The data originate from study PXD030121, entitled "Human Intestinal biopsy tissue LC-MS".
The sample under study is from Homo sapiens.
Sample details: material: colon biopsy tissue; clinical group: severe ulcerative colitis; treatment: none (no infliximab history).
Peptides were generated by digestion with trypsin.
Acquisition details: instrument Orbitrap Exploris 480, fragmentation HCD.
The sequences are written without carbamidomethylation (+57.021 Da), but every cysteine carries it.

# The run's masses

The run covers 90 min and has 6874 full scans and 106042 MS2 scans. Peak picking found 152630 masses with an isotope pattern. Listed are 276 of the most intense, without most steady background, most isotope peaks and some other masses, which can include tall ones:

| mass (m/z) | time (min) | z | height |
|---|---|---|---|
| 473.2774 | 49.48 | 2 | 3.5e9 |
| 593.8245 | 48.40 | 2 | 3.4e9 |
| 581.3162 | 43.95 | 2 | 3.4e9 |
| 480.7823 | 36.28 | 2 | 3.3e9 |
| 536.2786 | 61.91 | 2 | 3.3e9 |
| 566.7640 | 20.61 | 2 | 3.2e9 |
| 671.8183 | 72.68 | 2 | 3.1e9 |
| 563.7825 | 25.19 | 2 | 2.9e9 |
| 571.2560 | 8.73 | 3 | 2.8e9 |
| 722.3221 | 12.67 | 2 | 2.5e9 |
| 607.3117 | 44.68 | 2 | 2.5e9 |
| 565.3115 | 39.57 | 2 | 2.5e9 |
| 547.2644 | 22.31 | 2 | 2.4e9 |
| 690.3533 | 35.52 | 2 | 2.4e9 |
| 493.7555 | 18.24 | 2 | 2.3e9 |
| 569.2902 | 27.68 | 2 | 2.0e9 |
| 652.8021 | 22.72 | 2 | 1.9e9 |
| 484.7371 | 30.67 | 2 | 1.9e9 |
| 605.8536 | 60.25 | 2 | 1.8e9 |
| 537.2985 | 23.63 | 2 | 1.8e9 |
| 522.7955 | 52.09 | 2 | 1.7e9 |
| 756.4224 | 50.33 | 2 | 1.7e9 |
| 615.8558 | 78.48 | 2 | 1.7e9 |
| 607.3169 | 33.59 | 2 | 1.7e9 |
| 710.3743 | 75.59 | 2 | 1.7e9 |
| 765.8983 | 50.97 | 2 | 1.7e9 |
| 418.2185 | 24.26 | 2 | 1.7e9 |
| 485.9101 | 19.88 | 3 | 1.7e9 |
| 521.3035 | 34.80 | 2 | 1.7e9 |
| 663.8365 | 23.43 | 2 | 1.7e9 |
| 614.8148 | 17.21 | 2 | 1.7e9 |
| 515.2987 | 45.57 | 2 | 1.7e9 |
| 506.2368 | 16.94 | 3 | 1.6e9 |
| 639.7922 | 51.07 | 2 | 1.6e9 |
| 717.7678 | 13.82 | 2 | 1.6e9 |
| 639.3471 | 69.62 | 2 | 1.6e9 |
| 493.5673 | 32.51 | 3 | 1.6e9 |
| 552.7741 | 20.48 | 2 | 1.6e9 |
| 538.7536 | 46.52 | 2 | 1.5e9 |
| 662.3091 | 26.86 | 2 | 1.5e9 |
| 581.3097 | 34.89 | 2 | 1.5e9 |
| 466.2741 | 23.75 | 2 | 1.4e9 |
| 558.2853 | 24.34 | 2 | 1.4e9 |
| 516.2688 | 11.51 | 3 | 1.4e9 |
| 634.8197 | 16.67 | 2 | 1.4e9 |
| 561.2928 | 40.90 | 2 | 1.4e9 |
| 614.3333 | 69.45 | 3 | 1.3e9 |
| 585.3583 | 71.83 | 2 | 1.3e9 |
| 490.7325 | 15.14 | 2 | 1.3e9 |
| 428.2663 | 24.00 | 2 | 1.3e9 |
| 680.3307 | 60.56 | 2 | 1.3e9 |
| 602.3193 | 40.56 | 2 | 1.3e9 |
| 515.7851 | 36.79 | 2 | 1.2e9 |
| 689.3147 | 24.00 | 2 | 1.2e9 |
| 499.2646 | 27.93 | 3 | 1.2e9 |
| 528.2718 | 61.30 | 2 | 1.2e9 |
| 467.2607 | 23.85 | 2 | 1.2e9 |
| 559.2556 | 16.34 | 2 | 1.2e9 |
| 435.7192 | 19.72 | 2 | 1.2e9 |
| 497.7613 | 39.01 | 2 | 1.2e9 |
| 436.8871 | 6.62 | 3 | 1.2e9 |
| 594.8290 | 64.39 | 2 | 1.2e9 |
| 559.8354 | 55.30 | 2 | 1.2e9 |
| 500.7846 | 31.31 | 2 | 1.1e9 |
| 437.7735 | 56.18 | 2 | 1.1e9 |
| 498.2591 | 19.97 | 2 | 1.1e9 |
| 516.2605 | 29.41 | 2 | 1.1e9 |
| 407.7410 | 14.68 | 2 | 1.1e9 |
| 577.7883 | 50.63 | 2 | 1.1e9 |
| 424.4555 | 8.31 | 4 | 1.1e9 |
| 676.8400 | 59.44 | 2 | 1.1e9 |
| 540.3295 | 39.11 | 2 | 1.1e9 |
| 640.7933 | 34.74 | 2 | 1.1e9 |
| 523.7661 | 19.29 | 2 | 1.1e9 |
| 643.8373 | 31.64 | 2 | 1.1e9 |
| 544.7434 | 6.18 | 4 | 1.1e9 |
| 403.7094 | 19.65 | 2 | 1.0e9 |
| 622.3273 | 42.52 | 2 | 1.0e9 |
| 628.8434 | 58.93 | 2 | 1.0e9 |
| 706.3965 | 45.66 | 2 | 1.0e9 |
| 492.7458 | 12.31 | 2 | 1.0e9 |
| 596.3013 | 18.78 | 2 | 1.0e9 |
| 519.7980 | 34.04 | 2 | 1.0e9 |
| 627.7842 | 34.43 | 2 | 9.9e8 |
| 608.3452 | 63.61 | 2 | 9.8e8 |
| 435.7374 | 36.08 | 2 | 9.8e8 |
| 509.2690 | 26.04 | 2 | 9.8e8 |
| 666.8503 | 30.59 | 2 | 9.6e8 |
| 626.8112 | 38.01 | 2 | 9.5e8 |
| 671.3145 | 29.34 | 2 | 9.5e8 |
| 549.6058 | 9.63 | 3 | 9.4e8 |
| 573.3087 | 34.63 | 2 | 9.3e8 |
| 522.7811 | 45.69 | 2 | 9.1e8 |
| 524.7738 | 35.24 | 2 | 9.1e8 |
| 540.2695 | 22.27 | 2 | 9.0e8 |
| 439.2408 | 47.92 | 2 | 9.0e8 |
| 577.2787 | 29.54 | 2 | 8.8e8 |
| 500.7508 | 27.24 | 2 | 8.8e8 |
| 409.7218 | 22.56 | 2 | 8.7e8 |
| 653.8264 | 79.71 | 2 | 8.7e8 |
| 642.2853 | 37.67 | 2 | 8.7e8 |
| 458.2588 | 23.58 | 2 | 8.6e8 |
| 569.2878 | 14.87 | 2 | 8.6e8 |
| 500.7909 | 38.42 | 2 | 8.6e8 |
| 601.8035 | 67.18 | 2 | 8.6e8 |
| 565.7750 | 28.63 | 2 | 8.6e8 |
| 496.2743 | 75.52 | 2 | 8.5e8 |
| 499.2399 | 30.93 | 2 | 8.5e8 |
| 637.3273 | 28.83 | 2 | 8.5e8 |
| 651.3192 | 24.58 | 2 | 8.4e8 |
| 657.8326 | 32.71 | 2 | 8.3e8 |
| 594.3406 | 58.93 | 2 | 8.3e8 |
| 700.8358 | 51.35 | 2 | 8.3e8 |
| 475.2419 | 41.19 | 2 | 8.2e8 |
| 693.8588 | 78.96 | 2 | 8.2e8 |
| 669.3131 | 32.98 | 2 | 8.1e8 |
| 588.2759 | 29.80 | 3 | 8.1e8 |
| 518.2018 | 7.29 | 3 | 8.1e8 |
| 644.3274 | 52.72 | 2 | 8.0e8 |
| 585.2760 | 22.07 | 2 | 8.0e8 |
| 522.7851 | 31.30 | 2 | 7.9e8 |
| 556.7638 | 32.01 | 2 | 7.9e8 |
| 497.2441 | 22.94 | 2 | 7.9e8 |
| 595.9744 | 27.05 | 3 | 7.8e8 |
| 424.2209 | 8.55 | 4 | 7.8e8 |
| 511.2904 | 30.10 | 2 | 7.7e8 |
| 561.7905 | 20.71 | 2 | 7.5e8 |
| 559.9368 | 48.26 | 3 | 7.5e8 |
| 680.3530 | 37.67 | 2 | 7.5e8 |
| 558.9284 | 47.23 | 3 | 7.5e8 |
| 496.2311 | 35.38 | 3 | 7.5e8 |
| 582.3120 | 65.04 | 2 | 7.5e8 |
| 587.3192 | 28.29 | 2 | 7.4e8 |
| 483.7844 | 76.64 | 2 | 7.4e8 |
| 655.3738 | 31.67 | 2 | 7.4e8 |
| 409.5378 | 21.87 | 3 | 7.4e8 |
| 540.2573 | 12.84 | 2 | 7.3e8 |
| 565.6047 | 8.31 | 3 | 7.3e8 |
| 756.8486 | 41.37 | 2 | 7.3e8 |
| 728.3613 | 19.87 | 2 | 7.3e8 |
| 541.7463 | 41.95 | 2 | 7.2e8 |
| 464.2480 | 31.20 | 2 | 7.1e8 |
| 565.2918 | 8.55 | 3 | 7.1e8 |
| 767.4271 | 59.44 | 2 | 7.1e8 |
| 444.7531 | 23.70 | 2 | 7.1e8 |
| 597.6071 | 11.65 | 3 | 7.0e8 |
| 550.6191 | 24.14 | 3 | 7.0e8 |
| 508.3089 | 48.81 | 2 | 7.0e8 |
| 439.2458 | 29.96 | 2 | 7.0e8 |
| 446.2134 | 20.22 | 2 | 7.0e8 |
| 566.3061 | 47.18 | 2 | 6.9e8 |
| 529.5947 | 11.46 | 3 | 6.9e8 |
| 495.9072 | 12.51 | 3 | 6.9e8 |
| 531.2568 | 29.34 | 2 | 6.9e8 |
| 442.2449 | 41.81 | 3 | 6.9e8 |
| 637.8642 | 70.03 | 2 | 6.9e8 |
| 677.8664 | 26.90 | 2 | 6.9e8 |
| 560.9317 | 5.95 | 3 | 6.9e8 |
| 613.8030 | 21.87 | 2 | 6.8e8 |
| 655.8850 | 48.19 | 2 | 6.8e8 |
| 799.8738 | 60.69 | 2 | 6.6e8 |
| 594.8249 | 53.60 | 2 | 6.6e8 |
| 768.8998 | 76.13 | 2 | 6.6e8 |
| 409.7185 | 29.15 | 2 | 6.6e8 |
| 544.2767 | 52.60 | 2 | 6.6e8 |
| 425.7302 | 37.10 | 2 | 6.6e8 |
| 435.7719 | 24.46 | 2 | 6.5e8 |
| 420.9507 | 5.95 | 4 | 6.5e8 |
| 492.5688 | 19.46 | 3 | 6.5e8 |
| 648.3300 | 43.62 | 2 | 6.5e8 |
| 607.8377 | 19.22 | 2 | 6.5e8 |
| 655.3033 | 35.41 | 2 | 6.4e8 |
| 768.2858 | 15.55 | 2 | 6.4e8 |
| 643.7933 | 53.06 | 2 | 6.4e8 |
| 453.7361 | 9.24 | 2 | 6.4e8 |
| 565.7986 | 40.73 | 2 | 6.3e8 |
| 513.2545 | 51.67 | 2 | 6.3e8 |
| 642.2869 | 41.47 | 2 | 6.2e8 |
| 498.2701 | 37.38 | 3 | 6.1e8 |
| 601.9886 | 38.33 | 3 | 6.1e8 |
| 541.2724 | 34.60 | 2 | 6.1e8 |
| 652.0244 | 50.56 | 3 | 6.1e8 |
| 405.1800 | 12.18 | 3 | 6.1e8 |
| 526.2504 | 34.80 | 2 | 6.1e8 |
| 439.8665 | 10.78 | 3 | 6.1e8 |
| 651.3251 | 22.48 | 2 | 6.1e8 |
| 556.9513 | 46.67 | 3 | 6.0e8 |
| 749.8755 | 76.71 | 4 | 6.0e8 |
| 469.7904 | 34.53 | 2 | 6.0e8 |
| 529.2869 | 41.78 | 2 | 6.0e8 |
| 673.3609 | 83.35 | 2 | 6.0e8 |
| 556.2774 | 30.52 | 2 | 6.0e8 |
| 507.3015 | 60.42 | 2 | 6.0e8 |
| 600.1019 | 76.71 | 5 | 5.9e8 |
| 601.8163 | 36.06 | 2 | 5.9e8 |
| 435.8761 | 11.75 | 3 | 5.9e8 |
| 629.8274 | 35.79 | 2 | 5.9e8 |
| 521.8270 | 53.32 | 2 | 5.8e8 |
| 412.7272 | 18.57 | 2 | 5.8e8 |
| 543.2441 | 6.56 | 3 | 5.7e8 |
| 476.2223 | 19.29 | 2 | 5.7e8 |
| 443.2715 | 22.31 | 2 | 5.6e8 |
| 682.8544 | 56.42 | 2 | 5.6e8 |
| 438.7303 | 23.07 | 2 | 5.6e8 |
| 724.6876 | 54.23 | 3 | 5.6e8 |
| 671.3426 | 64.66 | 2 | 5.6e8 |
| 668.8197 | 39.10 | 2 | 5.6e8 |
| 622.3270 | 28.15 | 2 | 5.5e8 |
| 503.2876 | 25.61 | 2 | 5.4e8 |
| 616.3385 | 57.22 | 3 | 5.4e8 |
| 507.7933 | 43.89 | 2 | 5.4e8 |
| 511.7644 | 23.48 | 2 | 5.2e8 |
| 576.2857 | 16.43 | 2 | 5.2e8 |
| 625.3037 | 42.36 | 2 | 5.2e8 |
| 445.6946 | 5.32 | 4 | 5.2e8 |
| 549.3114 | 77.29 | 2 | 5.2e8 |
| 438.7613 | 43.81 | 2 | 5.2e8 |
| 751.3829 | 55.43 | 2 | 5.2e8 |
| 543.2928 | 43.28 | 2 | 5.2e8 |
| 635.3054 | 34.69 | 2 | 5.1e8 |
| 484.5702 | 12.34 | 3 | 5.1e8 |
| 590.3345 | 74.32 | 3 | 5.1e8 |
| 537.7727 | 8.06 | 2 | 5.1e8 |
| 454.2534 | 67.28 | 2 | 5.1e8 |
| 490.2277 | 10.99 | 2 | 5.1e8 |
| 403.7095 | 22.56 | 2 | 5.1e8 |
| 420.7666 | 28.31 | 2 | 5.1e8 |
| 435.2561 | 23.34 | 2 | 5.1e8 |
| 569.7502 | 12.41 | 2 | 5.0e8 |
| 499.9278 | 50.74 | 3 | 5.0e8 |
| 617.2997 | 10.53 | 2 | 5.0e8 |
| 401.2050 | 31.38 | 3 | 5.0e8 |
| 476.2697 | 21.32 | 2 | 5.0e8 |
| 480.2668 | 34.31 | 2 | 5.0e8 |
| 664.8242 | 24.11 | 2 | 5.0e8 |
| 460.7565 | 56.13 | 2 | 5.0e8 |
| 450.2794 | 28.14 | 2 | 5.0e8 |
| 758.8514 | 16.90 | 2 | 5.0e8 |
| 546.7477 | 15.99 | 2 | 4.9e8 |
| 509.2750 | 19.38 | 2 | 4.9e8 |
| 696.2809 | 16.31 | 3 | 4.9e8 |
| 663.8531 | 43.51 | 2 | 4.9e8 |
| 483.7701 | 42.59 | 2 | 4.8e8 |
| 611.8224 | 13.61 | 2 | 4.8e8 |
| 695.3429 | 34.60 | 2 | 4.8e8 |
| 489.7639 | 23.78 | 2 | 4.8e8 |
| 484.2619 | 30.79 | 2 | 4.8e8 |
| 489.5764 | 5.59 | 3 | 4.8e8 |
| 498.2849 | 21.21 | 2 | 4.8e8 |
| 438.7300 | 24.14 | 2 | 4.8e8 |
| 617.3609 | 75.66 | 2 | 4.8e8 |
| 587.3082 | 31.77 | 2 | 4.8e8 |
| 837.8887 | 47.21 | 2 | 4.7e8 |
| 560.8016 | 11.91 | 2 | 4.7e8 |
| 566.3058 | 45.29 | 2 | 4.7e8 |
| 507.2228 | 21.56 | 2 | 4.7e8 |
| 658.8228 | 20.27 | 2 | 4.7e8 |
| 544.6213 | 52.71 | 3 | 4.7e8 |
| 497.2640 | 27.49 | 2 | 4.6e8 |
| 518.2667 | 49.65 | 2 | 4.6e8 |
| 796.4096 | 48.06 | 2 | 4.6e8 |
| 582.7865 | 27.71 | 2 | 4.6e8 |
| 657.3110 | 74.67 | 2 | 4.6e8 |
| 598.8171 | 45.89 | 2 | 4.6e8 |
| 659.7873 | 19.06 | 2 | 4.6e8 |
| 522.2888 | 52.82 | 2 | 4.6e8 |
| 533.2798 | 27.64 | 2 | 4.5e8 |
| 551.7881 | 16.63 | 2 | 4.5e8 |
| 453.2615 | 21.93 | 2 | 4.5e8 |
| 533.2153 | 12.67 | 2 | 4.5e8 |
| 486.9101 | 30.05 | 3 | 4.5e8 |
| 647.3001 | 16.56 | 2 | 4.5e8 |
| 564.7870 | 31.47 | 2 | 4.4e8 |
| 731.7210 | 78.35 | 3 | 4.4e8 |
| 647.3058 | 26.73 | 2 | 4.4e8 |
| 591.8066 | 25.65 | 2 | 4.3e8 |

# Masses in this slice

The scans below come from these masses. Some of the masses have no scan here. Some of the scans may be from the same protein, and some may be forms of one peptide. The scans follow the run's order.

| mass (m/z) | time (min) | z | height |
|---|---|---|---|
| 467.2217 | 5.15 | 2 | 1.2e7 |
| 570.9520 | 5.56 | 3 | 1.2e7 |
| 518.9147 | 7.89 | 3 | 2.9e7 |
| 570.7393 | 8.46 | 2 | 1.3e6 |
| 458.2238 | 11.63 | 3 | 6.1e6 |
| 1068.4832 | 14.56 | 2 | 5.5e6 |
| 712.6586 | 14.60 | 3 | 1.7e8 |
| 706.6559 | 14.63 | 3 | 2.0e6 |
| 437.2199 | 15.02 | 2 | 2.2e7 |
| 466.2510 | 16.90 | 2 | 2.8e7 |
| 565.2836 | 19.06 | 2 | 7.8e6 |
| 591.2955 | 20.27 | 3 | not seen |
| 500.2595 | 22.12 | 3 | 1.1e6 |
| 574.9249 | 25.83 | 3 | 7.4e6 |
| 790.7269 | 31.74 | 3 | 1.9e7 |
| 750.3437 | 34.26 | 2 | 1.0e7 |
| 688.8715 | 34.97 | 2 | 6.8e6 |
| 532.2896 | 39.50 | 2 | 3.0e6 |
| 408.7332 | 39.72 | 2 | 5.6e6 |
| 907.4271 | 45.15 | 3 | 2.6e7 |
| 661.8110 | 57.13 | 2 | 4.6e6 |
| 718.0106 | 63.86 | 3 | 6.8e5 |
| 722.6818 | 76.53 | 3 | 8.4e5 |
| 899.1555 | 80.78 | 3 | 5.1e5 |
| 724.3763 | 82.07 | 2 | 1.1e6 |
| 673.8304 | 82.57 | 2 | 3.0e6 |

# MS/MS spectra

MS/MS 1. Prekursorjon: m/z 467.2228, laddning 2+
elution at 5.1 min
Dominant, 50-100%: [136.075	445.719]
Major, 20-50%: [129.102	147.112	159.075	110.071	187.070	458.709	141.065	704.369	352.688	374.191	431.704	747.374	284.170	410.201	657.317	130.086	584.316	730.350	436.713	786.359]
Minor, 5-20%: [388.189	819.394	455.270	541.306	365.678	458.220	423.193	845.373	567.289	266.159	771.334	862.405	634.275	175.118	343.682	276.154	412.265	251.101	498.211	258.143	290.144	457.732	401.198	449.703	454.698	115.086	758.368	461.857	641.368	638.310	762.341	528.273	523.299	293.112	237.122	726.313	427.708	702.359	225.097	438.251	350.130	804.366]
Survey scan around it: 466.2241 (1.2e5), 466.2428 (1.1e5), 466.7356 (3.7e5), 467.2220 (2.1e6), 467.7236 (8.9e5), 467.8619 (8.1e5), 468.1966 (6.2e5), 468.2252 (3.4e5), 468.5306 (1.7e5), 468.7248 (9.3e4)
Peak identities:
- y_1, 147.112
- y_2, 284.170
- y_3, 455.270
- y_4, 584.316
- y_5, 747.374
- y_5++, 374.191
- y_6, 862.405
- y_6++, 431.704
- b_2, 187.070
- b_3, 350.130
- y_1-H2O, 129.102
- y_1-NH3, 130.086
- y_2-H2O, 266.159
- y_4-NH3, 567.289
- y_5-NH3, 730.350
- y_5-NH3++, 365.678
- y_6-NH3, 845.373
- y_6-NH3++, 423.193
- a_2, 159.075
- p-H2O++, 458.220
- p-NH3++, 458.709
- int. YE, 293.112
- imm. H, 110.071
- imm. Y, 136.075
Assignment: ADYEK(carb)HK
ID confidence: very likely

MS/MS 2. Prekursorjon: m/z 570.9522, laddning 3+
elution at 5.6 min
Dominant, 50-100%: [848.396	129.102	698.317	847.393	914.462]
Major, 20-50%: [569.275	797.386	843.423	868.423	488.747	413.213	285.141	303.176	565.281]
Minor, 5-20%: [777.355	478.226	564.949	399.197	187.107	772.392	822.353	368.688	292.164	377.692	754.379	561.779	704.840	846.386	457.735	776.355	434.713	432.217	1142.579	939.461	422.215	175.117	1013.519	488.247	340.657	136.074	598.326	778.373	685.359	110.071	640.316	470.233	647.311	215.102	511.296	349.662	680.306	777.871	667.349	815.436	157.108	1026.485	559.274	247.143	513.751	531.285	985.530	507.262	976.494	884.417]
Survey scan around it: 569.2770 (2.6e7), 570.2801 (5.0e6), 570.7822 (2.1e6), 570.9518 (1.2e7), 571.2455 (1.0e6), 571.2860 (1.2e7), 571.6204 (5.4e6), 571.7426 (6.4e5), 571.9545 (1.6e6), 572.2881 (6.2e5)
Peak identities:
- y_1, 175.117
- y_2, 303.176
- y_3, 432.217
- y_4, 569.275
- y_4++, 285.141
- y_5, 698.317
- y_5++, 349.662
- y_6, 797.386
- y_6++, 399.197
- y_7, 868.423
- y_7++, 434.713
- y_8, 939.461
- y_8++, 470.233
- y_9, 1026.485
- y_9++, 513.751
- y_15++, 777.871
- b_5, 511.296
- b_6, 598.326
- b_7, 685.359
- b_8, 772.392
- b_9, 843.423
- b_9++, 422.215
- b_10, 914.462
- b_10++, 457.735
- b_11, 1013.519
- b_11++, 507.262
- b_12, 1142.579
- b_13++, 640.316
- b_14++, 704.840
- y_1-H2O, 157.108
- y_5-H2O, 680.306
- y_5-H2O++, 340.657
- b_5-H2O++, 247.143
- b_7-H2O, 667.349
- b_8-H2O, 754.379
- b_8-H2O++, 377.692
- b_9-H2O++, 413.213
- a_9, 815.436
- a_11, 985.530
- p-H2O+++, 564.949
- p-NH3+++, 565.281
- int. SV, 187.107
- imm. H, 110.071
- y_15++ M+1, 778.373
Assignment: RPASVSSSAAVEHEQR
ID confidence: near certain

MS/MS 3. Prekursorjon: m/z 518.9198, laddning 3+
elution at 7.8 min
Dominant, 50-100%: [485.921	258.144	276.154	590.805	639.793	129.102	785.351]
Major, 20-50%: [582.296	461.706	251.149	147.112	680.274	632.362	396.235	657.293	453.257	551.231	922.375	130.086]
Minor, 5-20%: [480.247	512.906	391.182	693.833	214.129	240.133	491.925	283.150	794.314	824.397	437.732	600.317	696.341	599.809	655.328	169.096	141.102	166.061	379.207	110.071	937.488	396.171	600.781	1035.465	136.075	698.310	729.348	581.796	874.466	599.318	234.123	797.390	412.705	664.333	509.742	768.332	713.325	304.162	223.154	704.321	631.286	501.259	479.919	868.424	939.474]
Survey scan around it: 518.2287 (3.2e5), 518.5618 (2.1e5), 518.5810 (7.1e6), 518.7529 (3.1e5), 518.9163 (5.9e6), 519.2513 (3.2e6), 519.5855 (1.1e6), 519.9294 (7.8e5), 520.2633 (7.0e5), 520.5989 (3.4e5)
Compared with scan 2, this peptide measures about 156.10 Da lighter. The peaks in common include that scan's y_5, y_6, y_7 and y_8.
Peak identities:
- y_5, 698.310
- y_6, 797.390
- y_7, 868.424
- y_8, 939.474
- y_11++, 600.781
- y_13++, 693.833
- y_14++, 729.348
- b_2, 169.096
- a_2, 141.102
- imm. H, 110.071
Assignment: PASVSSSAAVEHEQR
ID confidence: likely

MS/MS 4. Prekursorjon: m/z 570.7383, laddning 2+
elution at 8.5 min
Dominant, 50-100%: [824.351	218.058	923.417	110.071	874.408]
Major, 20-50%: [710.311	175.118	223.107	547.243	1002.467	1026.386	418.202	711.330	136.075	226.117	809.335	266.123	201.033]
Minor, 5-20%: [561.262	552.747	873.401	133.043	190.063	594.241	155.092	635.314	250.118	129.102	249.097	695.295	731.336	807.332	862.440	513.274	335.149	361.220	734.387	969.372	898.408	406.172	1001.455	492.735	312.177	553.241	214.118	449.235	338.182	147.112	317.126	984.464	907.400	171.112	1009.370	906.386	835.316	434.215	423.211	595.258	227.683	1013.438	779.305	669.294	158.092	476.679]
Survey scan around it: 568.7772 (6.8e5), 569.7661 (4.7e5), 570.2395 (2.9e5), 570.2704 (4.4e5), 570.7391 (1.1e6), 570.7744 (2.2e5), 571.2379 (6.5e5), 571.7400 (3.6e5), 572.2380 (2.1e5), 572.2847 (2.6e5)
Peak identities:
- y_1, 175.118
- y_4, 418.202
- y_5, 547.243
- y_6, 710.311
- y_7, 824.351
- y_8, 923.417
- b_2, 218.058
- b_3, 317.126
- y_1-NH3, 158.092
- y_8-NH3, 906.386
- a_2, 190.063
- imm. C(cam), 133.043
- imm. Y, 136.075
Assignment: GCVNYEGADR
ID confidence: near certain

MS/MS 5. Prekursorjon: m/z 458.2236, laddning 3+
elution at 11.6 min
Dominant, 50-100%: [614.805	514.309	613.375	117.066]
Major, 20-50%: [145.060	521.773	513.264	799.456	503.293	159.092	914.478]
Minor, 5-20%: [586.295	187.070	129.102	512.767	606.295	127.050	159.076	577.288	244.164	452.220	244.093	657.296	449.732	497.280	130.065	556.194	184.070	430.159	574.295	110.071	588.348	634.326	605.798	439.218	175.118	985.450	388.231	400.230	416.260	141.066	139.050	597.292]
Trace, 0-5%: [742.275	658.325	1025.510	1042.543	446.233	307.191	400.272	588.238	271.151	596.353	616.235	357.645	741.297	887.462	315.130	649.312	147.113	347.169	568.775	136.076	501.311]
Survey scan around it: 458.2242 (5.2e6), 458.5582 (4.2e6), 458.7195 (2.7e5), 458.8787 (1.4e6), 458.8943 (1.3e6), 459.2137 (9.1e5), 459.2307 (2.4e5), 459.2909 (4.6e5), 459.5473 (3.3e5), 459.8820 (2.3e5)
Peak identities:
- y_1, 147.113
- y_2, 244.164
- y_4, 514.309
- y_5, 613.375
- y_5++, 307.191
- y_6, 799.456
- y_6++, 400.230
- y_7, 914.478
- y_8, 1042.543
- y_8++, 521.773
- y_9++, 586.295
- y_10++, 614.805
- y_11++, 658.325
- y_11+++, 439.218
- b_2, 145.060
- y_1-H2O, 129.102
- y_4-NH3, 497.280
- y_5-NH3, 596.353
- y_8-NH3, 1025.510
- y_8-H2O++, 512.767
- y_8-NH3++, 513.264
- y_9-H2O++, 577.288
- y_10-H2O++, 605.798
- y_10-NH3++, 606.295
- y_11-H2O++, 649.312
- b_2-H2O, 127.050
- b_3-H2O, 184.070
- b_6-H2O, 556.194
- b_7-H2O, 742.275
- a_2, 117.066
- p-H2O+++, 452.220
- int. GE-CO, 159.076
- int. GE, 187.070
- int. QD, 244.093
- int. NR, 271.151
- int. GEQ, 315.130
- int. GEQD, 430.159
- imm. W, 159.092
Assignment: GSGEQDWVNRPK
ID confidence: near certain

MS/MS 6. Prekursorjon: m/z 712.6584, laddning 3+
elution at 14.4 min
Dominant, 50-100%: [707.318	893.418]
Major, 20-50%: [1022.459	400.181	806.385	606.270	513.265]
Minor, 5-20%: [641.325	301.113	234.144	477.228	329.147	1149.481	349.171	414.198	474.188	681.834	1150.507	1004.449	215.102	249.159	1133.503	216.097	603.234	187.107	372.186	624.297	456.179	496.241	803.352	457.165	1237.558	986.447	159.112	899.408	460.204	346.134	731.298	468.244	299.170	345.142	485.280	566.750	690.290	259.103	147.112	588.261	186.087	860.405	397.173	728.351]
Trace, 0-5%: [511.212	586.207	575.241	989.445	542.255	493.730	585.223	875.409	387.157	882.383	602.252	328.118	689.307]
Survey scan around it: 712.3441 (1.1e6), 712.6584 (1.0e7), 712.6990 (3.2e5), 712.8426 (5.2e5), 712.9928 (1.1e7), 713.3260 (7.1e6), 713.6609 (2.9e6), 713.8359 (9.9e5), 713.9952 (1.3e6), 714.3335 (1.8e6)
Peak identities:
- y_1, 147.112
- y_2, 234.144
- y_3, 349.171
- y_4, 477.228
- y_5, 606.270
- y_6, 707.318
- y_7, 806.385
- y_8, 893.418
- y_9, 1022.459
- y_10, 1150.507
- y_11, 1237.558
- b_2, 215.102
- b_3, 329.147
- b_4, 400.181
- b_5, 513.265
- b_6, 641.325
- b_7, 728.351
- b_10, 986.447
- y_4-NH3, 460.204
- y_5-H2O, 588.261
- y_6-H2O, 689.307
- y_6-NH3, 690.290
- y_8-H2O, 875.409
- y_9-H2O, 1004.449
- y_15-H2O++, 803.352
- b_5-NH3, 496.241
- b_6-NH3, 624.297
- b_9-NH3, 882.383
- a_2, 187.107
- a_4, 372.186
- int. NA, 186.087
- int. QS, 216.097
- int. SGN, 259.103
- int. NAL, 299.170
- int. DNA, 301.113
- int. SQE, 345.142
- int. SGNS, 346.134
- int. DNAL, 414.198
Assignment: VDNALQSGNSQESVTEQDSK
ID confidence: near certain

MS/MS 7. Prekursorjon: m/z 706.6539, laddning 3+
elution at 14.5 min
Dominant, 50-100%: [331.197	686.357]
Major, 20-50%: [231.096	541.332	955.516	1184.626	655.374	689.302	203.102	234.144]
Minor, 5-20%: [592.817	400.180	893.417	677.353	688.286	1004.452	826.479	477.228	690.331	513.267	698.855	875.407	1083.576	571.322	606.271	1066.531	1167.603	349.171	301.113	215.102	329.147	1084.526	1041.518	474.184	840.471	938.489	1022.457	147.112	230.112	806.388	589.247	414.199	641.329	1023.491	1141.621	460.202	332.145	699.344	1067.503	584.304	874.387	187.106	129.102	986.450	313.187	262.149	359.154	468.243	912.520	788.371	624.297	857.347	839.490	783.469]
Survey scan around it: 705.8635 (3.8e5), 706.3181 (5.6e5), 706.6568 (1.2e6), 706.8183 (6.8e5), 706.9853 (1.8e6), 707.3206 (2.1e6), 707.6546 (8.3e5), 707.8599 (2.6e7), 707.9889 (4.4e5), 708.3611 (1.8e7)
Peak identities: nothing assigned
Assignment: not identified

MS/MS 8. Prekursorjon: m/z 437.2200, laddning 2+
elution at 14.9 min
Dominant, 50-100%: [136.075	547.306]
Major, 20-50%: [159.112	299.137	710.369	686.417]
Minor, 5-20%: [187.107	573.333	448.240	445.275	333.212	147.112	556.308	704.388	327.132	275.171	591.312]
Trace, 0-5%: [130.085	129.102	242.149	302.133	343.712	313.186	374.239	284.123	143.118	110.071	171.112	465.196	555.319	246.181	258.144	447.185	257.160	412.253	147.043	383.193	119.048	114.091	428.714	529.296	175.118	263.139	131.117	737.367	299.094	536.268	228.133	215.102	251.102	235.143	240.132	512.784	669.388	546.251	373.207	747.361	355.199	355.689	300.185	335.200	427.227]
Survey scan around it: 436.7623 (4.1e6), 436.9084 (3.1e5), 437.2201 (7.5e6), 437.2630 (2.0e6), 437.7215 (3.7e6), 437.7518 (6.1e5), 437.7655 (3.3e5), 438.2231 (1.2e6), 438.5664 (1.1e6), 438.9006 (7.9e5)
Peak identities:
- y_1, 147.112
- y_2, 246.181
- y_3, 333.212
- y_4, 448.240
- y_5, 547.306
- y_6, 710.369
- y_6++, 355.689
- b_2, 327.132
- y_1-H2O, 129.102
- y_1-NH3, 130.085
- y_5-H2O, 529.296
- a_2, 299.137
- int. SV-CO, 159.112
- int. SV, 187.107
- int. VD, 215.102
- int. YV-CO, 235.143
- int. YV, 263.139
- int. VDS-H2O, 284.123
- int. VDS, 302.133
- int. YVDS, 465.196
- imm. Y, 136.075
Assignment: YYVDSVK
ID confidence: near certain

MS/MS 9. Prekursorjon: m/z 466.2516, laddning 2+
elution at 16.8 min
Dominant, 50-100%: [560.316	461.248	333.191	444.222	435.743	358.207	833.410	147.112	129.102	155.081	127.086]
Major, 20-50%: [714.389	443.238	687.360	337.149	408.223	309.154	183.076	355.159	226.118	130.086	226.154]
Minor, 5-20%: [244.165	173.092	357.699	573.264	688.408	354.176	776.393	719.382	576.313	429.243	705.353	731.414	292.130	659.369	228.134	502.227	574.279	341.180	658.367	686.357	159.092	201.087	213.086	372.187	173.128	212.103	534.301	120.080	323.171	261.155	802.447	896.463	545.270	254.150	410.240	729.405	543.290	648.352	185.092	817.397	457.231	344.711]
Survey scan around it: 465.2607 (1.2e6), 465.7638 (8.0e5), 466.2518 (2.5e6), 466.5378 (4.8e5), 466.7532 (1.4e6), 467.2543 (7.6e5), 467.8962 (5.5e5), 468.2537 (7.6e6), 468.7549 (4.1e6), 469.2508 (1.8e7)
Peak identities:
- y_1, 147.112
- y_2, 333.191
- y_3, 461.248
- y_4, 560.316
- y_5, 731.414
- y_6, 802.447
- b_2, 201.087
- b_3, 372.187
- y_1-H2O, 129.102
- y_1-NH3, 130.086
- y_3-H2O, 443.238
- y_3-NH3, 444.222
- y_4-NH3, 543.290
- y_5-NH3, 714.389
- y_5-NH3++, 357.699
- b_2-H2O, 183.076
- b_3-H2O, 354.176
- b_3-NH3, 355.159
- a_2, 173.092
- int. VQ, 228.134
- imm. W, 159.092
Assignment: EAK(carb)VQWK
ID confidence: very likely

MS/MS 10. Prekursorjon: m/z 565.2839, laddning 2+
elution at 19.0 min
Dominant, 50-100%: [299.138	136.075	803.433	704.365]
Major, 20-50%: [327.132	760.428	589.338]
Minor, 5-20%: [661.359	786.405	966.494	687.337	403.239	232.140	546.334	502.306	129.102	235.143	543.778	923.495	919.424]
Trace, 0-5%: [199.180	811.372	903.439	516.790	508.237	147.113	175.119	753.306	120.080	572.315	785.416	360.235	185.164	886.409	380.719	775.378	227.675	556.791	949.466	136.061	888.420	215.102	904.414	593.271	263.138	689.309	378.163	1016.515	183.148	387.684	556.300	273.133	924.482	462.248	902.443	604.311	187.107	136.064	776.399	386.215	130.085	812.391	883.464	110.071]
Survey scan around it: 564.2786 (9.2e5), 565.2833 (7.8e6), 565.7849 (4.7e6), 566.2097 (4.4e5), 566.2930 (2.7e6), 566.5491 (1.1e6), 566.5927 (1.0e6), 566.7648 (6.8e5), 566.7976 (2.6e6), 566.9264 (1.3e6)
Against scan 8, the neutral mass is about 256.13 Da heavier. Recurring here: scan 8's b_2. Shifted by that mass: scan 8's y_1 to 403.239 (y_3 here), y_2 to 502.306 (y_4 here), y_3 to 589.338 (y_5 here), y_4 to 704.365 (y_6 here), y_5 to 803.433 (y_7 here).
Peak identities:
- y_1, 175.119
- y_2, 232.140
- y_3, 403.239
- y_4, 502.306
- y_5, 589.338
- y_6, 704.365
- y_7, 803.433
- y_8, 966.494
- b_2, 327.132
- y_3-NH3, 386.215
- y_5-NH3, 572.315
- y_6-NH3, 687.337
- y_7-H2O, 785.416
- y_7-NH3, 786.405
- y_8-NH3, 949.466
- a_2, 299.138
- int. SV, 187.107
- int. VD, 215.102
- int. YV-CO, 235.143
- int. YV, 263.138
- int. YVD, 378.163
- imm. Y, 136.075
Assignment: YYVDSVK(carb)GR
ID confidence: very likely

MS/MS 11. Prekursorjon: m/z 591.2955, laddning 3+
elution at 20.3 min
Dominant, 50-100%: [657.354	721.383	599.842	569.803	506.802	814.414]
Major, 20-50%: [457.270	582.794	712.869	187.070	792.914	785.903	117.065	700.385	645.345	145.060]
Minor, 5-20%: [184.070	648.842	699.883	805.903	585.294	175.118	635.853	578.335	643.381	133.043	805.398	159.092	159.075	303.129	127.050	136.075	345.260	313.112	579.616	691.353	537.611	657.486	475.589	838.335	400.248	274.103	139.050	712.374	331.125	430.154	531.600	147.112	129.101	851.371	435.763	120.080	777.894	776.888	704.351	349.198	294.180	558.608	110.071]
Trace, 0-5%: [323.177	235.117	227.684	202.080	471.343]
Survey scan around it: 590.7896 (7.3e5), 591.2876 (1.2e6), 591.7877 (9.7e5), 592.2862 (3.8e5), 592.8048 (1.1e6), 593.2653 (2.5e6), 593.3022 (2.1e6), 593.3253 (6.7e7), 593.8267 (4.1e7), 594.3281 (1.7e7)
Against scan 5, the neutral mass is about 399.22 Da heavier. Shared peaks include scan 5's b_2. Shifted by that mass, divided by the ion's charge: scan 5's y_2 to 643.381 (y_5 here), y_5++ to 506.802 (y_8++ here), y_6++ to 599.842 (y_9++ here), y_8++ to 721.383 (y_11++ here), y_9++ to 785.903 (y_12++ here).
Peak identities:
- y_1, 175.118
- y_5, 643.381
- y_6++, 400.248
- y_7++, 457.270
- y_8++, 506.802
- y_9++, 599.842
- y_10++, 657.354
- y_11++, 721.383
- y_12++, 785.903
- y_13++, 814.414
- b_2, 145.060
- b_3, 202.080
- b_4, 331.125
- y_10-NH3++, 648.842
- y_11-H2O++, 712.374
- y_11-NH3++, 712.869
- y_13-NH3++, 805.903
- b_2-H2O, 127.050
- b_3-H2O, 184.070
- b_4-H2O, 313.112
- a_2, 117.065
- a_4, 303.129
- p-H2O+++, 585.294
- int. GE-CO, 159.075
- int. GE, 187.070
- int. SGE, 274.103
- int. GEQD, 430.154
- imm. W, 159.092
Assignment: GSGEQDWVNRPK(carb)TVR
ID confidence: very likely

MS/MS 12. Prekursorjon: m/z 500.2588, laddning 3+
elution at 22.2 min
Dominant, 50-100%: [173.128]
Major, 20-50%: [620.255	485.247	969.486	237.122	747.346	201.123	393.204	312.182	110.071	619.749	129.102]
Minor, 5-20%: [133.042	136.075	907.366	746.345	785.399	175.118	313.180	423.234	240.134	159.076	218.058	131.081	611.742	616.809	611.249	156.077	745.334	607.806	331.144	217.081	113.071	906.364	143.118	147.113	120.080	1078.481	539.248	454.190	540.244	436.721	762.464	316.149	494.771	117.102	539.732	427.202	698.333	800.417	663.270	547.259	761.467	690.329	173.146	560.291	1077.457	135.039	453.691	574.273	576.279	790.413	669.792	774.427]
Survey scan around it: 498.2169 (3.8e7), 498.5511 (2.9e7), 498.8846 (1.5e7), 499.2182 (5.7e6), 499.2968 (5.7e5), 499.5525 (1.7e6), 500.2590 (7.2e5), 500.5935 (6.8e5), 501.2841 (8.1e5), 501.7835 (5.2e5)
Peak identities:
- y_1, 156.077
- y_4, 423.234
- y_5, 560.291
- y_7, 785.399
- y_7++, 393.204
- y_8++, 436.721
- y_9, 969.486
- y_9++, 485.247
- b_2, 201.123
- b_3, 316.149
- a_2, 173.128
- int. PSPQH, 547.259
- imm. H, 110.071
Assignment: TVDTLPSPQHPVAH
ID confidence: near certain

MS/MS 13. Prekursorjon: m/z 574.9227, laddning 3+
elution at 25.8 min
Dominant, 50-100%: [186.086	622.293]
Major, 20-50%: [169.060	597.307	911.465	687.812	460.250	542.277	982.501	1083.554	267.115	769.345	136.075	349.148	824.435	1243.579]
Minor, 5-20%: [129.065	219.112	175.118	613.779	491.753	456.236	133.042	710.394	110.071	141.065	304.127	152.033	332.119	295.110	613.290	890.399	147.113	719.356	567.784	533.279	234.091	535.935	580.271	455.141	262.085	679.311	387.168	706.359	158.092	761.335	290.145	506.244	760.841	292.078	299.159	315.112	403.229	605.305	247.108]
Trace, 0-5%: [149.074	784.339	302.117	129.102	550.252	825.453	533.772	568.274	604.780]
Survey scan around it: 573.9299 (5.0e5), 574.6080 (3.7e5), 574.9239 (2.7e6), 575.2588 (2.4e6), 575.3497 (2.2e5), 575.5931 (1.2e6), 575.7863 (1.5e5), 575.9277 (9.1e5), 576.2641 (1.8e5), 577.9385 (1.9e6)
Peak identities:
- y_1, 175.118
- y_2, 290.145
- y_3, 403.229
- y_4, 460.250
- y_5, 597.307
- y_5++, 299.159
- y_6, 710.394
- y_7, 824.435
- y_8, 911.465
- y_8++, 456.236
- y_9, 982.501
- y_9++, 491.753
- y_10, 1083.554
- y_10++, 542.277
- y_11, 1243.579
- y_11++, 622.293
- y_12++, 687.812
- y_13++, 769.345
- b_2, 186.086
- b_3, 349.148
- y_11-H2O++, 613.290
- y_11-NH3++, 613.779
- b_2-NH3, 169.060
- b_3-NH3, 332.119
- a_2, 158.092
- int. CT-CO, 234.091
- int. CT, 262.085
- int. YM-CO, 267.115
- int. MC, 292.078
- int. YM, 295.110
- int. YMC, 455.141
- imm. H, 110.071
- imm. C(cam), 133.042
- imm. Y, 136.075
Assignment: GQYMCTASNLHGLDR
ID confidence: near certain

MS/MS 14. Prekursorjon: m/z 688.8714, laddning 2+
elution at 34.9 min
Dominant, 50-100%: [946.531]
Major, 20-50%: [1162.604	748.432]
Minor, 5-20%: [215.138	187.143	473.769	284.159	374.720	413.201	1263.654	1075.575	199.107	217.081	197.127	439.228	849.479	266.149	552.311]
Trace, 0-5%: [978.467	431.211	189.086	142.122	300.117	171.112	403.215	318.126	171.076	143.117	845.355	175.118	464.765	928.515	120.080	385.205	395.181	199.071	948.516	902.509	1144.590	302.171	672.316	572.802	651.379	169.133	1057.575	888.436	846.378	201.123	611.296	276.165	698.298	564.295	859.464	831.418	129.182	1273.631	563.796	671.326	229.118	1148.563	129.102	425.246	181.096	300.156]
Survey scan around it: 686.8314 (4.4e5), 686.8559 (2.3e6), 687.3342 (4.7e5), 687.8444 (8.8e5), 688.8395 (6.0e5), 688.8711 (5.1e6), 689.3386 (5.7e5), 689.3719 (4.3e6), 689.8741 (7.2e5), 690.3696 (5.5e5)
Peak identities:
- y_1, 175.118
- y_2, 276.165
- y_3, 439.228
- y_4, 552.311
- y_5, 651.379
- y_6, 748.432
- y_6++, 374.720
- y_7, 849.479
- y_7++, 425.246
- y_8, 946.531
- y_8++, 473.769
- y_9, 1075.575
- y_10, 1162.604
- y_11, 1263.654
- b_2, 215.138
- b_3, 302.171
- b_4, 431.211
- y_8-H2O, 928.515
- y_8-H2O++, 464.765
- y_10-H2O, 1144.590
- y_10-H2O++, 572.802
- b_2-H2O, 197.127
- b_3-H2O, 284.159
- b_4-H2O, 413.201
- b_6-H2O, 611.296
- a_2, 187.143
- a_4, 403.215
- int. TS-H2O, 171.076
- int. PT-CO, 171.112
- int. PT-H2O, 181.096
- int. TS, 189.086
- int. SE-H2O, 199.071
- int. PT, 199.107
- int. SE, 217.081
- int. TSE-H2O, 300.117
- int. TSE, 318.126
Assignment: ITSEPTPVIYTR
ID confidence: near certain

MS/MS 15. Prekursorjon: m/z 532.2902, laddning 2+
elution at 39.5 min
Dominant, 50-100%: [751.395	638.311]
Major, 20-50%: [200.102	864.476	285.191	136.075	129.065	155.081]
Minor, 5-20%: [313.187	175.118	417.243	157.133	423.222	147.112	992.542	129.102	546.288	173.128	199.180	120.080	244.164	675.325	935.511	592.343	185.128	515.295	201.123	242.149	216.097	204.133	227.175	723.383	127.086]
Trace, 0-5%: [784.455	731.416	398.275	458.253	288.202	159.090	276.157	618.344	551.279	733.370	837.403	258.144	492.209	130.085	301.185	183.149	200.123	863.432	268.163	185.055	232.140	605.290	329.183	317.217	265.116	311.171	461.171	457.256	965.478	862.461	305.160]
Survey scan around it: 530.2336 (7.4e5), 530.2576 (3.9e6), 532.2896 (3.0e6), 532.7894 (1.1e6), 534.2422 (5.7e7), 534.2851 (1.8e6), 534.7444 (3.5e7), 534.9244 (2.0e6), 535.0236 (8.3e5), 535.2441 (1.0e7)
Peak identities:
- y_1, 147.112
- y_2, 276.157
- y_3, 423.222
- y_4, 551.279
- y_5, 638.311
- y_6, 751.395
- y_7, 864.476
- y_8, 935.511
- y_9, 992.542
- b_2, 129.065
- b_3, 200.102
- b_4, 313.187
- y_1-H2O, 129.102
- y_1-NH3, 130.085
- y_2-H2O, 258.144
- a_4, 285.191
- int. AI-CO, 157.133
- int. LS-CO, 173.128
- int. AI, 185.128
- int. IL-CO, 199.180
- int. LS, 201.123
- int. SQ, 216.097
- int. IL, 227.175
- int. GAI, 242.149
- int. LSQ-H2O, 311.171
- int. LSQ, 329.183
- int. SQFE, 492.209
- imm. F, 120.080
Assignment: AGAILSQFEK
ID confidence: near certain

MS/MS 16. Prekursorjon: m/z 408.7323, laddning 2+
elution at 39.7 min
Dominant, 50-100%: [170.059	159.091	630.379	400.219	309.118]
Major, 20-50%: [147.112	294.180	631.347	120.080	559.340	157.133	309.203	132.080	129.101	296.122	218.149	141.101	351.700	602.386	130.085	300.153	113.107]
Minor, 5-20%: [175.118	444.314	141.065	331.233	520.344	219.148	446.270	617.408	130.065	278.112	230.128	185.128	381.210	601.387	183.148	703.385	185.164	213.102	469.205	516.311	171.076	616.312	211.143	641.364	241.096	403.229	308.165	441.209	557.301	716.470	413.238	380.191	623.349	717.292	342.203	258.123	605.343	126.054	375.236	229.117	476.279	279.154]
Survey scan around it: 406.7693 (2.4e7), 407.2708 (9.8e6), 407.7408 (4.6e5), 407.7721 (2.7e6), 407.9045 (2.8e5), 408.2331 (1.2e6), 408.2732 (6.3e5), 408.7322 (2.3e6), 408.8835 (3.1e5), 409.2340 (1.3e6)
Peak identities:
- y_1, 147.112
- y_2, 218.149
- y_3, 331.233
- y_4, 444.314
- y_5, 559.340
- y_6, 630.379
- b_2, 258.123
- y_1-H2O, 129.101
- y_1-NH3, 130.085
- a_2, 230.128
- p-NH3++, 400.219
- int. ADI, 300.153
- int. DIL, 342.203
- int. ADIL, 413.238
- imm. W, 159.091
Assignment: WADILAK
ID confidence: near certain

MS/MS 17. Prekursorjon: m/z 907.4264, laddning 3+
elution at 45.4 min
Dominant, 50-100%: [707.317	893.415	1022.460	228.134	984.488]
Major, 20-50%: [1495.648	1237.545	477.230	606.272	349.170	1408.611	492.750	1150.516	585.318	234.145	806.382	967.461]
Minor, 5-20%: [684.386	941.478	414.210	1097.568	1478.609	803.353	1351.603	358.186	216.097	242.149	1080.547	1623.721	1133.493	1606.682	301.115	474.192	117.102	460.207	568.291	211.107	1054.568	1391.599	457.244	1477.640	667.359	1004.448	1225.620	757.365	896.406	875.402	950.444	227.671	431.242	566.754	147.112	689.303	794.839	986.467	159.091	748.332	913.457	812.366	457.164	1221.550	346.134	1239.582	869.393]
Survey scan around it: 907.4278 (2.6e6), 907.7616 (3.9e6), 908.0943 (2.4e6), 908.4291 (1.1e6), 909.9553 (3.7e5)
Compared with scan 6, this peptide measures about 584.30 Da heavier. Recurring here: that scan's y_4, y_5, y_6, y_7, y_8, y_9, y_10 and y_11. Shifted by that mass: that scan's b_3 to 913.457 (b_7 here), b_4 to 984.488 (b_8 here), b_5 to 1097.568 (b_9 here), b_6 to 1225.620 (b_10 here).
Peak identities:
- y_1, 147.112
- y_2, 234.145
- y_3, 349.170
- y_4, 477.230
- y_5, 606.272
- y_6, 707.317
- y_7, 806.382
- y_8, 893.415
- y_9, 1022.460
- y_10, 1150.516
- y_11, 1237.545
- y_12, 1351.603
- y_13, 1408.611
- y_14, 1495.648
- y_14++, 748.332
- y_15, 1623.721
- y_15++, 812.366
- b_2, 228.134
- b_3, 414.210
- b_4, 585.318
- b_5, 684.386
- b_7, 913.457
- b_8, 984.488
- b_8++, 492.750
- b_9, 1097.568
- b_10, 1225.620
- y_4-NH3, 460.207
- y_6-H2O, 689.303
- y_8-H2O, 875.402
- y_9-H2O, 1004.448
- y_10-NH3, 1133.493
- y_10-H2O++, 566.754
- y_13-NH3, 1391.599
- y_14-H2O, 1477.640
- y_14-NH3, 1478.609
- y_15-NH3, 1606.682
- y_15-H2O++, 803.353
- b_2-NH3, 211.107
- b_4-NH3, 568.291
- b_5-NH3, 667.359
- b_8-NH3, 967.461
- b_9-NH3, 1080.547
- int. QS, 216.097
- int. LQ, 242.149
- int. DNA, 301.115
- int. SGNS, 346.134
- int. WK(carb), 358.186
- imm. W, 159.091
Assignment: VQWK(carb)VDNALQSGNSQESVTEQDSK
ID confidence: very likely

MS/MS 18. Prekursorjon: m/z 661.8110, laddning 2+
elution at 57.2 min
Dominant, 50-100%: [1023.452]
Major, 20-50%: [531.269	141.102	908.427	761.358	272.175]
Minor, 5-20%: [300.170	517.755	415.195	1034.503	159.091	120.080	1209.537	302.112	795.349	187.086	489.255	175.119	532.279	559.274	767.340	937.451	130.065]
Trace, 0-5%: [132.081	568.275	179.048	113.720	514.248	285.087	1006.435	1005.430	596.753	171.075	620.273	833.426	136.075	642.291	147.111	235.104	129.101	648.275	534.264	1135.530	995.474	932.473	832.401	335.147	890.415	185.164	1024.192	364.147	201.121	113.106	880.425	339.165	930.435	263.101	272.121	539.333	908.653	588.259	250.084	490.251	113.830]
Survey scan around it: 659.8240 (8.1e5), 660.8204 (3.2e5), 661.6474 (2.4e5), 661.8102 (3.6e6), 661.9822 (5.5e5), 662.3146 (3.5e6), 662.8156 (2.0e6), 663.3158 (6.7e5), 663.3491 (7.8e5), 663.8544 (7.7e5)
Peak identities:
- y_1, 175.119
- y_2, 335.147
- y_4, 531.269
- y_6, 761.358
- y_7, 908.427
- y_8, 1023.452
- y_9, 1209.537
- b_2, 300.170
- b_3, 415.195
- y_7-H2O, 890.415
- y_8-NH3, 1006.435
- y_9-NH3++, 596.753
- a_2, 272.175
- int. DF, 263.101
- int. WD, 302.112
- int. DFT, 364.147
- imm. F, 120.080
- imm. W, 159.091
Assignment: IWDFTEPVCR
ID confidence: near certain

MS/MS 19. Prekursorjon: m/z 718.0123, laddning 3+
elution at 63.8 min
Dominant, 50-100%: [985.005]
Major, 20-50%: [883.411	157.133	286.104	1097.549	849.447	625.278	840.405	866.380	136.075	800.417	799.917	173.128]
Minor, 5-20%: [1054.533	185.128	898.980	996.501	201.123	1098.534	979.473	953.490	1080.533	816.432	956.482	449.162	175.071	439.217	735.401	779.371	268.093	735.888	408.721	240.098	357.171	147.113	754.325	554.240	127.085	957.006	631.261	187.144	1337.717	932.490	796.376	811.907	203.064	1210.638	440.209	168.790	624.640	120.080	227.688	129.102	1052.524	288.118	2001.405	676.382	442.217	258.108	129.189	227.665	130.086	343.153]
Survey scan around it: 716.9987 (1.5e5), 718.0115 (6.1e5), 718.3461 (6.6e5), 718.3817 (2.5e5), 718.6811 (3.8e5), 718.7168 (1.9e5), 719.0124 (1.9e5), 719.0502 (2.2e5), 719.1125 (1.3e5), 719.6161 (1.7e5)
Peak identities:
- y_1, 147.113
- y_3, 439.217
- y_4, 554.240
- y_5, 625.278
- y_6, 796.376
- y_7, 883.411
- y_7++, 442.217
- y_8, 996.501
- y_9, 1097.549
- y_10, 1210.638
- y_14++, 799.917
- b_2, 203.064
- b_7, 754.325
- y_1-H2O, 129.102
- y_1-NH3, 130.086
- y_6-NH3, 779.371
- y_7-NH3, 866.380
- y_8-NH3, 979.473
- y_9-NH3, 1080.533
- b_3-H2O, 286.104
- b_4-H2O, 449.162
- a_2, 175.071
- imm. Y, 136.075
- y_14++ M+1, 800.417
Assignment: DSTYSLSSTLTLSK(carb)ADYEK
ID confidence: very likely

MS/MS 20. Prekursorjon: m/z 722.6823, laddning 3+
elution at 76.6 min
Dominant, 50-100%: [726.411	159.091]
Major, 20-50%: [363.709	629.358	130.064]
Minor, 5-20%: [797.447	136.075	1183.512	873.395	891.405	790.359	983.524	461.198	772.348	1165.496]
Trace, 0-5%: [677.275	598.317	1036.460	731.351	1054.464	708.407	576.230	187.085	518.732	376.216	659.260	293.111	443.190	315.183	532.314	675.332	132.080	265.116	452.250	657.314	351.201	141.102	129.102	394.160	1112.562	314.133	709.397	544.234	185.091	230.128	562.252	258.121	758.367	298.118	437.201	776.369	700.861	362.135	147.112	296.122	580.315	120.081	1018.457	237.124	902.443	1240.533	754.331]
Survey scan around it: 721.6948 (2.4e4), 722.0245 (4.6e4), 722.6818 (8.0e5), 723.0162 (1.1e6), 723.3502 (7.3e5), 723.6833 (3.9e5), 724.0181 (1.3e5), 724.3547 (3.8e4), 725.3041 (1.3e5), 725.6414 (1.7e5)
Peak identities:
- y_1, 147.112
- y_3, 376.216
- y_6, 629.358
- y_6++, 315.183
- y_7, 726.411
- y_7++, 363.709
- y_8, 797.447
- y_9, 983.524
- y_10, 1112.562
- b_3, 314.133
- b_4, 461.198
- b_5, 576.230
- b_6, 677.275
- b_7, 790.359
- b_8, 891.405
- b_9, 1054.464
- b_10, 1183.512
- y_1-H2O, 129.102
- y_7-H2O, 708.407
- b_3-H2O, 296.122
- b_4-H2O, 443.190
- b_6-H2O, 659.260
- b_7-H2O, 772.348
- b_8-H2O, 873.395
- b_9-H2O, 1036.460
- b_10-H2O, 1165.496
- a_2, 185.091
- int. WA-CO, 230.128
- int. TY-CO, 237.124
- int. WA, 258.121
- int. TY, 265.116
- int. YE, 293.111
- int. PPGV, 351.201
- int. TYE, 394.160
- int. PPGVT, 452.250
- int. PTFDT, 562.252
- int. PTFDTI, 675.332
- imm. F, 120.081
- imm. Y, 136.075
- imm. W, 159.091
Assignment: DPTFDTITYEWAPPGVTQK
ID confidence: near certain

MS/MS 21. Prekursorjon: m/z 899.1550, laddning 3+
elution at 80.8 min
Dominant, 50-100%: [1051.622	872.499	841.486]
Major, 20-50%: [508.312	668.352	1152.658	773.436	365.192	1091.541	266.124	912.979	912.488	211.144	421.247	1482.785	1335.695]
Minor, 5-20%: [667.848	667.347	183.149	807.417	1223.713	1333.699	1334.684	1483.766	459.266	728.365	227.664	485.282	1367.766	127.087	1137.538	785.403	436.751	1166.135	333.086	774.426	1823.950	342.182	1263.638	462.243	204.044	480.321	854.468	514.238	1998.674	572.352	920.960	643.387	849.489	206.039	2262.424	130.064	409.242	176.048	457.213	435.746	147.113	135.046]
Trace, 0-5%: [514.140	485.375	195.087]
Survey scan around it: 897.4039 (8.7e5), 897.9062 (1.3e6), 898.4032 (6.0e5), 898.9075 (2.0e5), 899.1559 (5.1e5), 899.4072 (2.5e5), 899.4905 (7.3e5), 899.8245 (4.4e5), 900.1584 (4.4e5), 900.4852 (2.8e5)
Peak identities:
- y_5, 459.266
- y_6, 572.352
- y_7, 643.387
- y_9, 841.486
- y_9++, 421.247
- y_11, 1051.622
- y_12, 1152.658
- y_13, 1223.713
- y_15, 1367.766
- y_16, 1482.785
- y_17++, 807.417
- y_19, 1823.950
- y_19++, 912.488
- y_24++, 1166.135
- b_2, 195.087
- b_3, 266.124
- b_4, 365.192
- b_5, 462.243
- b_8, 773.436
- b_9, 872.499
- b_9++, 436.751
- b_10++, 485.282
- b_15-NH3++, 728.365
- int. PL-CO, 183.149
- int. PL, 211.144
- int. PLM, 342.182
- int. PPTL, 409.242
- int. PLMN(deam), 457.213
- int. PPTLV, 508.312
Assignment: GHAVPPTLVPLMN(deam)GSATPLPTALGLGGR
ID confidence: near certain

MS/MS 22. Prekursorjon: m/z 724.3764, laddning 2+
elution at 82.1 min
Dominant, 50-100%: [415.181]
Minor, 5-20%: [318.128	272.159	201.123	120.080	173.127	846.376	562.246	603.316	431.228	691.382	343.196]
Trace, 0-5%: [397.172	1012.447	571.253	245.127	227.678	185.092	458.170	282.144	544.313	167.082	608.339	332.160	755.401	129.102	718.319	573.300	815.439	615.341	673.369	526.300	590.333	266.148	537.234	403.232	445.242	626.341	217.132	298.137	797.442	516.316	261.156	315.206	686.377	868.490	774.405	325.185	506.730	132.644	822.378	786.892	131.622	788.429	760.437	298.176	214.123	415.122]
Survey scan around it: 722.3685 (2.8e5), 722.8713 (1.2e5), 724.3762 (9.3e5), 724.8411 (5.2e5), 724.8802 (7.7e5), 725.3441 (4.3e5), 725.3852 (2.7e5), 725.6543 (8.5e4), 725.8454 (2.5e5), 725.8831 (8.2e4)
Peak identities:
- y_3, 318.128
- y_4, 415.181
- y_5, 562.246
- b_2, 201.123
- b_3, 272.159
- b_4, 343.196
- y_4-H2O, 397.172
- b_4-H2O, 325.185
- b_7-H2O, 608.339
- b_8-H2O, 755.401
- b_9-H2O, 868.490
- a_2, 173.127
- int. PS-H2O, 167.082
- int. PS, 185.092
- int. FP-CO, 217.132
- int. FP, 245.127
- int. FI, 261.156
- int. PPS, 282.144
- int. PSVF, 431.228
- int. PSVFI, 544.313
- int. PSVFIF, 691.382
- imm. F, 120.080
Assignment: TVAAPSVFIFPPSD
ID confidence: near certain

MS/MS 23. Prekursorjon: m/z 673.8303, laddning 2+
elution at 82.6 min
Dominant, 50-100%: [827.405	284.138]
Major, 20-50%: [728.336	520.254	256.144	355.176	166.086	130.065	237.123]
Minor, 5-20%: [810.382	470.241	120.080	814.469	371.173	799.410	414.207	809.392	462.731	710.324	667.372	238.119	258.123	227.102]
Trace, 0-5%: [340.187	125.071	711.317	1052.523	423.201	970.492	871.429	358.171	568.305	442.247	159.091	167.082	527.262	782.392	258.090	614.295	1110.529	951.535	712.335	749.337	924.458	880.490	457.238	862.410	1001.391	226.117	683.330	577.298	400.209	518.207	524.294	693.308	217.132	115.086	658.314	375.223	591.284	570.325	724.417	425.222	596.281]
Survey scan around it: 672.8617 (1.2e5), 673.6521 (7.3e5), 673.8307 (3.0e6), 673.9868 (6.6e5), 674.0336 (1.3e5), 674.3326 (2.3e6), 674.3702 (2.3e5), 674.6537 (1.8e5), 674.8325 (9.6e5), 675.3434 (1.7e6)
Peak identities:
- y_1, 166.086
- y_2, 237.123
- y_3, 423.201
- y_4, 520.254
- b_2, 258.090
- b_3, 371.173
- b_4, 470.241
- b_5, 527.262
- b_6, 614.295
- b_7, 728.336
- b_8, 827.405
- b_9, 924.458
- b_10, 1110.529
- b_6-H2O, 596.281
- b_7-H2O, 710.324
- b_7-NH3, 711.317
- b_8-H2O, 809.392
- b_8-NH3, 810.382
- a_4, 442.247
- a_8, 799.410
- int. PW-CO, 256.144
- int. WA, 258.123
- int. PW, 284.138
- int. PWA, 355.176
- int. VGSN, 358.171
- int. PLVGSN, 568.305
- imm. F, 120.080
- imm. W, 159.091
Assignment: CPLVGSNVPWAF
ID confidence: near certain

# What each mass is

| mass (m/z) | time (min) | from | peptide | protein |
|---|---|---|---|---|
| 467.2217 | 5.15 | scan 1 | ADYEK(carb)HK | Immunoglobulin kappa light chain (P0DOX7) (or a close relative) |
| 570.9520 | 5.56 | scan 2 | RPASVSSSAAVEHEQR | IRF2BP2 |
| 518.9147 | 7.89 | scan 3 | PASVSSSAAVEHEQR (uncertain) | IRF2BP2, if the peptide is right |
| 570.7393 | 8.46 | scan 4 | GCVNYEGADR | IRF2BP2 (or a close relative) |
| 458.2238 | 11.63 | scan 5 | GSGEQDWVNRPK | IRF2BP2 |
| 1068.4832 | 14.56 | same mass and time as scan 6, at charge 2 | VDNALQSGNSQESVTEQDSK | Immunoglobulin kappa light chain (P0DOX7) (or a close relative) |
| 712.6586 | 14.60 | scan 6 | VDNALQSGNSQESVTEQDSK | Immunoglobulin kappa light chain (P0DOX7) (or a close relative) |
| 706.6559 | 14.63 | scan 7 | unknown | - |
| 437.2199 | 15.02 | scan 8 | YYVDSVK | IGHV3-7 |
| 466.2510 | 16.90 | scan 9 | EAK(carb)VQWK | Immunoglobulin kappa light chain (P0DOX7) (or a close relative) |
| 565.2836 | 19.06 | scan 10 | YYVDSVK(carb)GR | IGHV3-7 |
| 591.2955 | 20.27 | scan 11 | GSGEQDWVNRPK(carb)TVR | IRF2BP2 |
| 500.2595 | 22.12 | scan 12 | TVDTLPSPQHPVAH | EMILIN2 |
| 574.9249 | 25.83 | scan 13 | GQYMCTASNLHGLDR | MXRA5 |
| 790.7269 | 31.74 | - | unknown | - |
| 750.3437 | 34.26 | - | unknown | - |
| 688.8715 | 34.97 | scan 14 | ITSEPTPVIYTR | MXRA5 |
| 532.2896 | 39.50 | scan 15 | AGAILSQFEK | LZIC |
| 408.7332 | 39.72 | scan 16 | WADILAK | MXRA5 |
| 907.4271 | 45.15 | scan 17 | VQWK(carb)VDNALQSGNSQESVTEQDSK | Immunoglobulin kappa light chain (P0DOX7) (or a close relative) |
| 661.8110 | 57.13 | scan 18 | IWDFTEPVCR | IRF2BP2 |
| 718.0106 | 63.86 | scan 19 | DSTYSLSSTLTLSK(carb)ADYEK | Immunoglobulin kappa light chain (P0DOX7) (or a close relative) |
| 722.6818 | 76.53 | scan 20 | DPTFDTITYEWAPPGVTQK | LMCD1 |
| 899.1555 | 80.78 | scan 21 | GHAVPPTLVPLMN(deam)GSATPLPTALGLGGR | IRF2BP2 |
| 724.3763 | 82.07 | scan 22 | TVAAPSVFIFPPSD | Immunoglobulin kappa light chain (P0DOX7) (or a close relative) |
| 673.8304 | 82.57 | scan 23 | CPLVGSNVPWAF | IRF2BP2 (or a close relative) |

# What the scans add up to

- Scans 1, 6, 9, 17, 19 and 22: 6 peptides of Immunoglobulin kappa light chain (P0DOX7). These scans cover residues 109-122 and 143-190 of its 214 residues. Each could also come from a close relative.
- Scans 2, 4, 5, 11, 18, 21 and 23: 7 peptides of Interferon regulatory factor 2-binding protein 2 (IRF2BP2, Q7Z5L9). These scans cover residues 29-48, 181-208, 237-252, 292-306 and 555-566 of its 587 residues. 2 of the peptides could also come from a close relative. Scan 3 may belong here too.
- Scans 8 and 10: 2 peptides of Immunoglobulin heavy variable 3-7 (IGHV3-7, P01780). These scans cover residues 78-86 of its 117 residues.
- Scans 13, 14 and 16: 3 peptides of Matrix-remodeling-associated protein 5 (MXRA5, Q9NR99). These scans cover residues 783-789, 1924-1938 and 2735-2746 of its 2828 residues.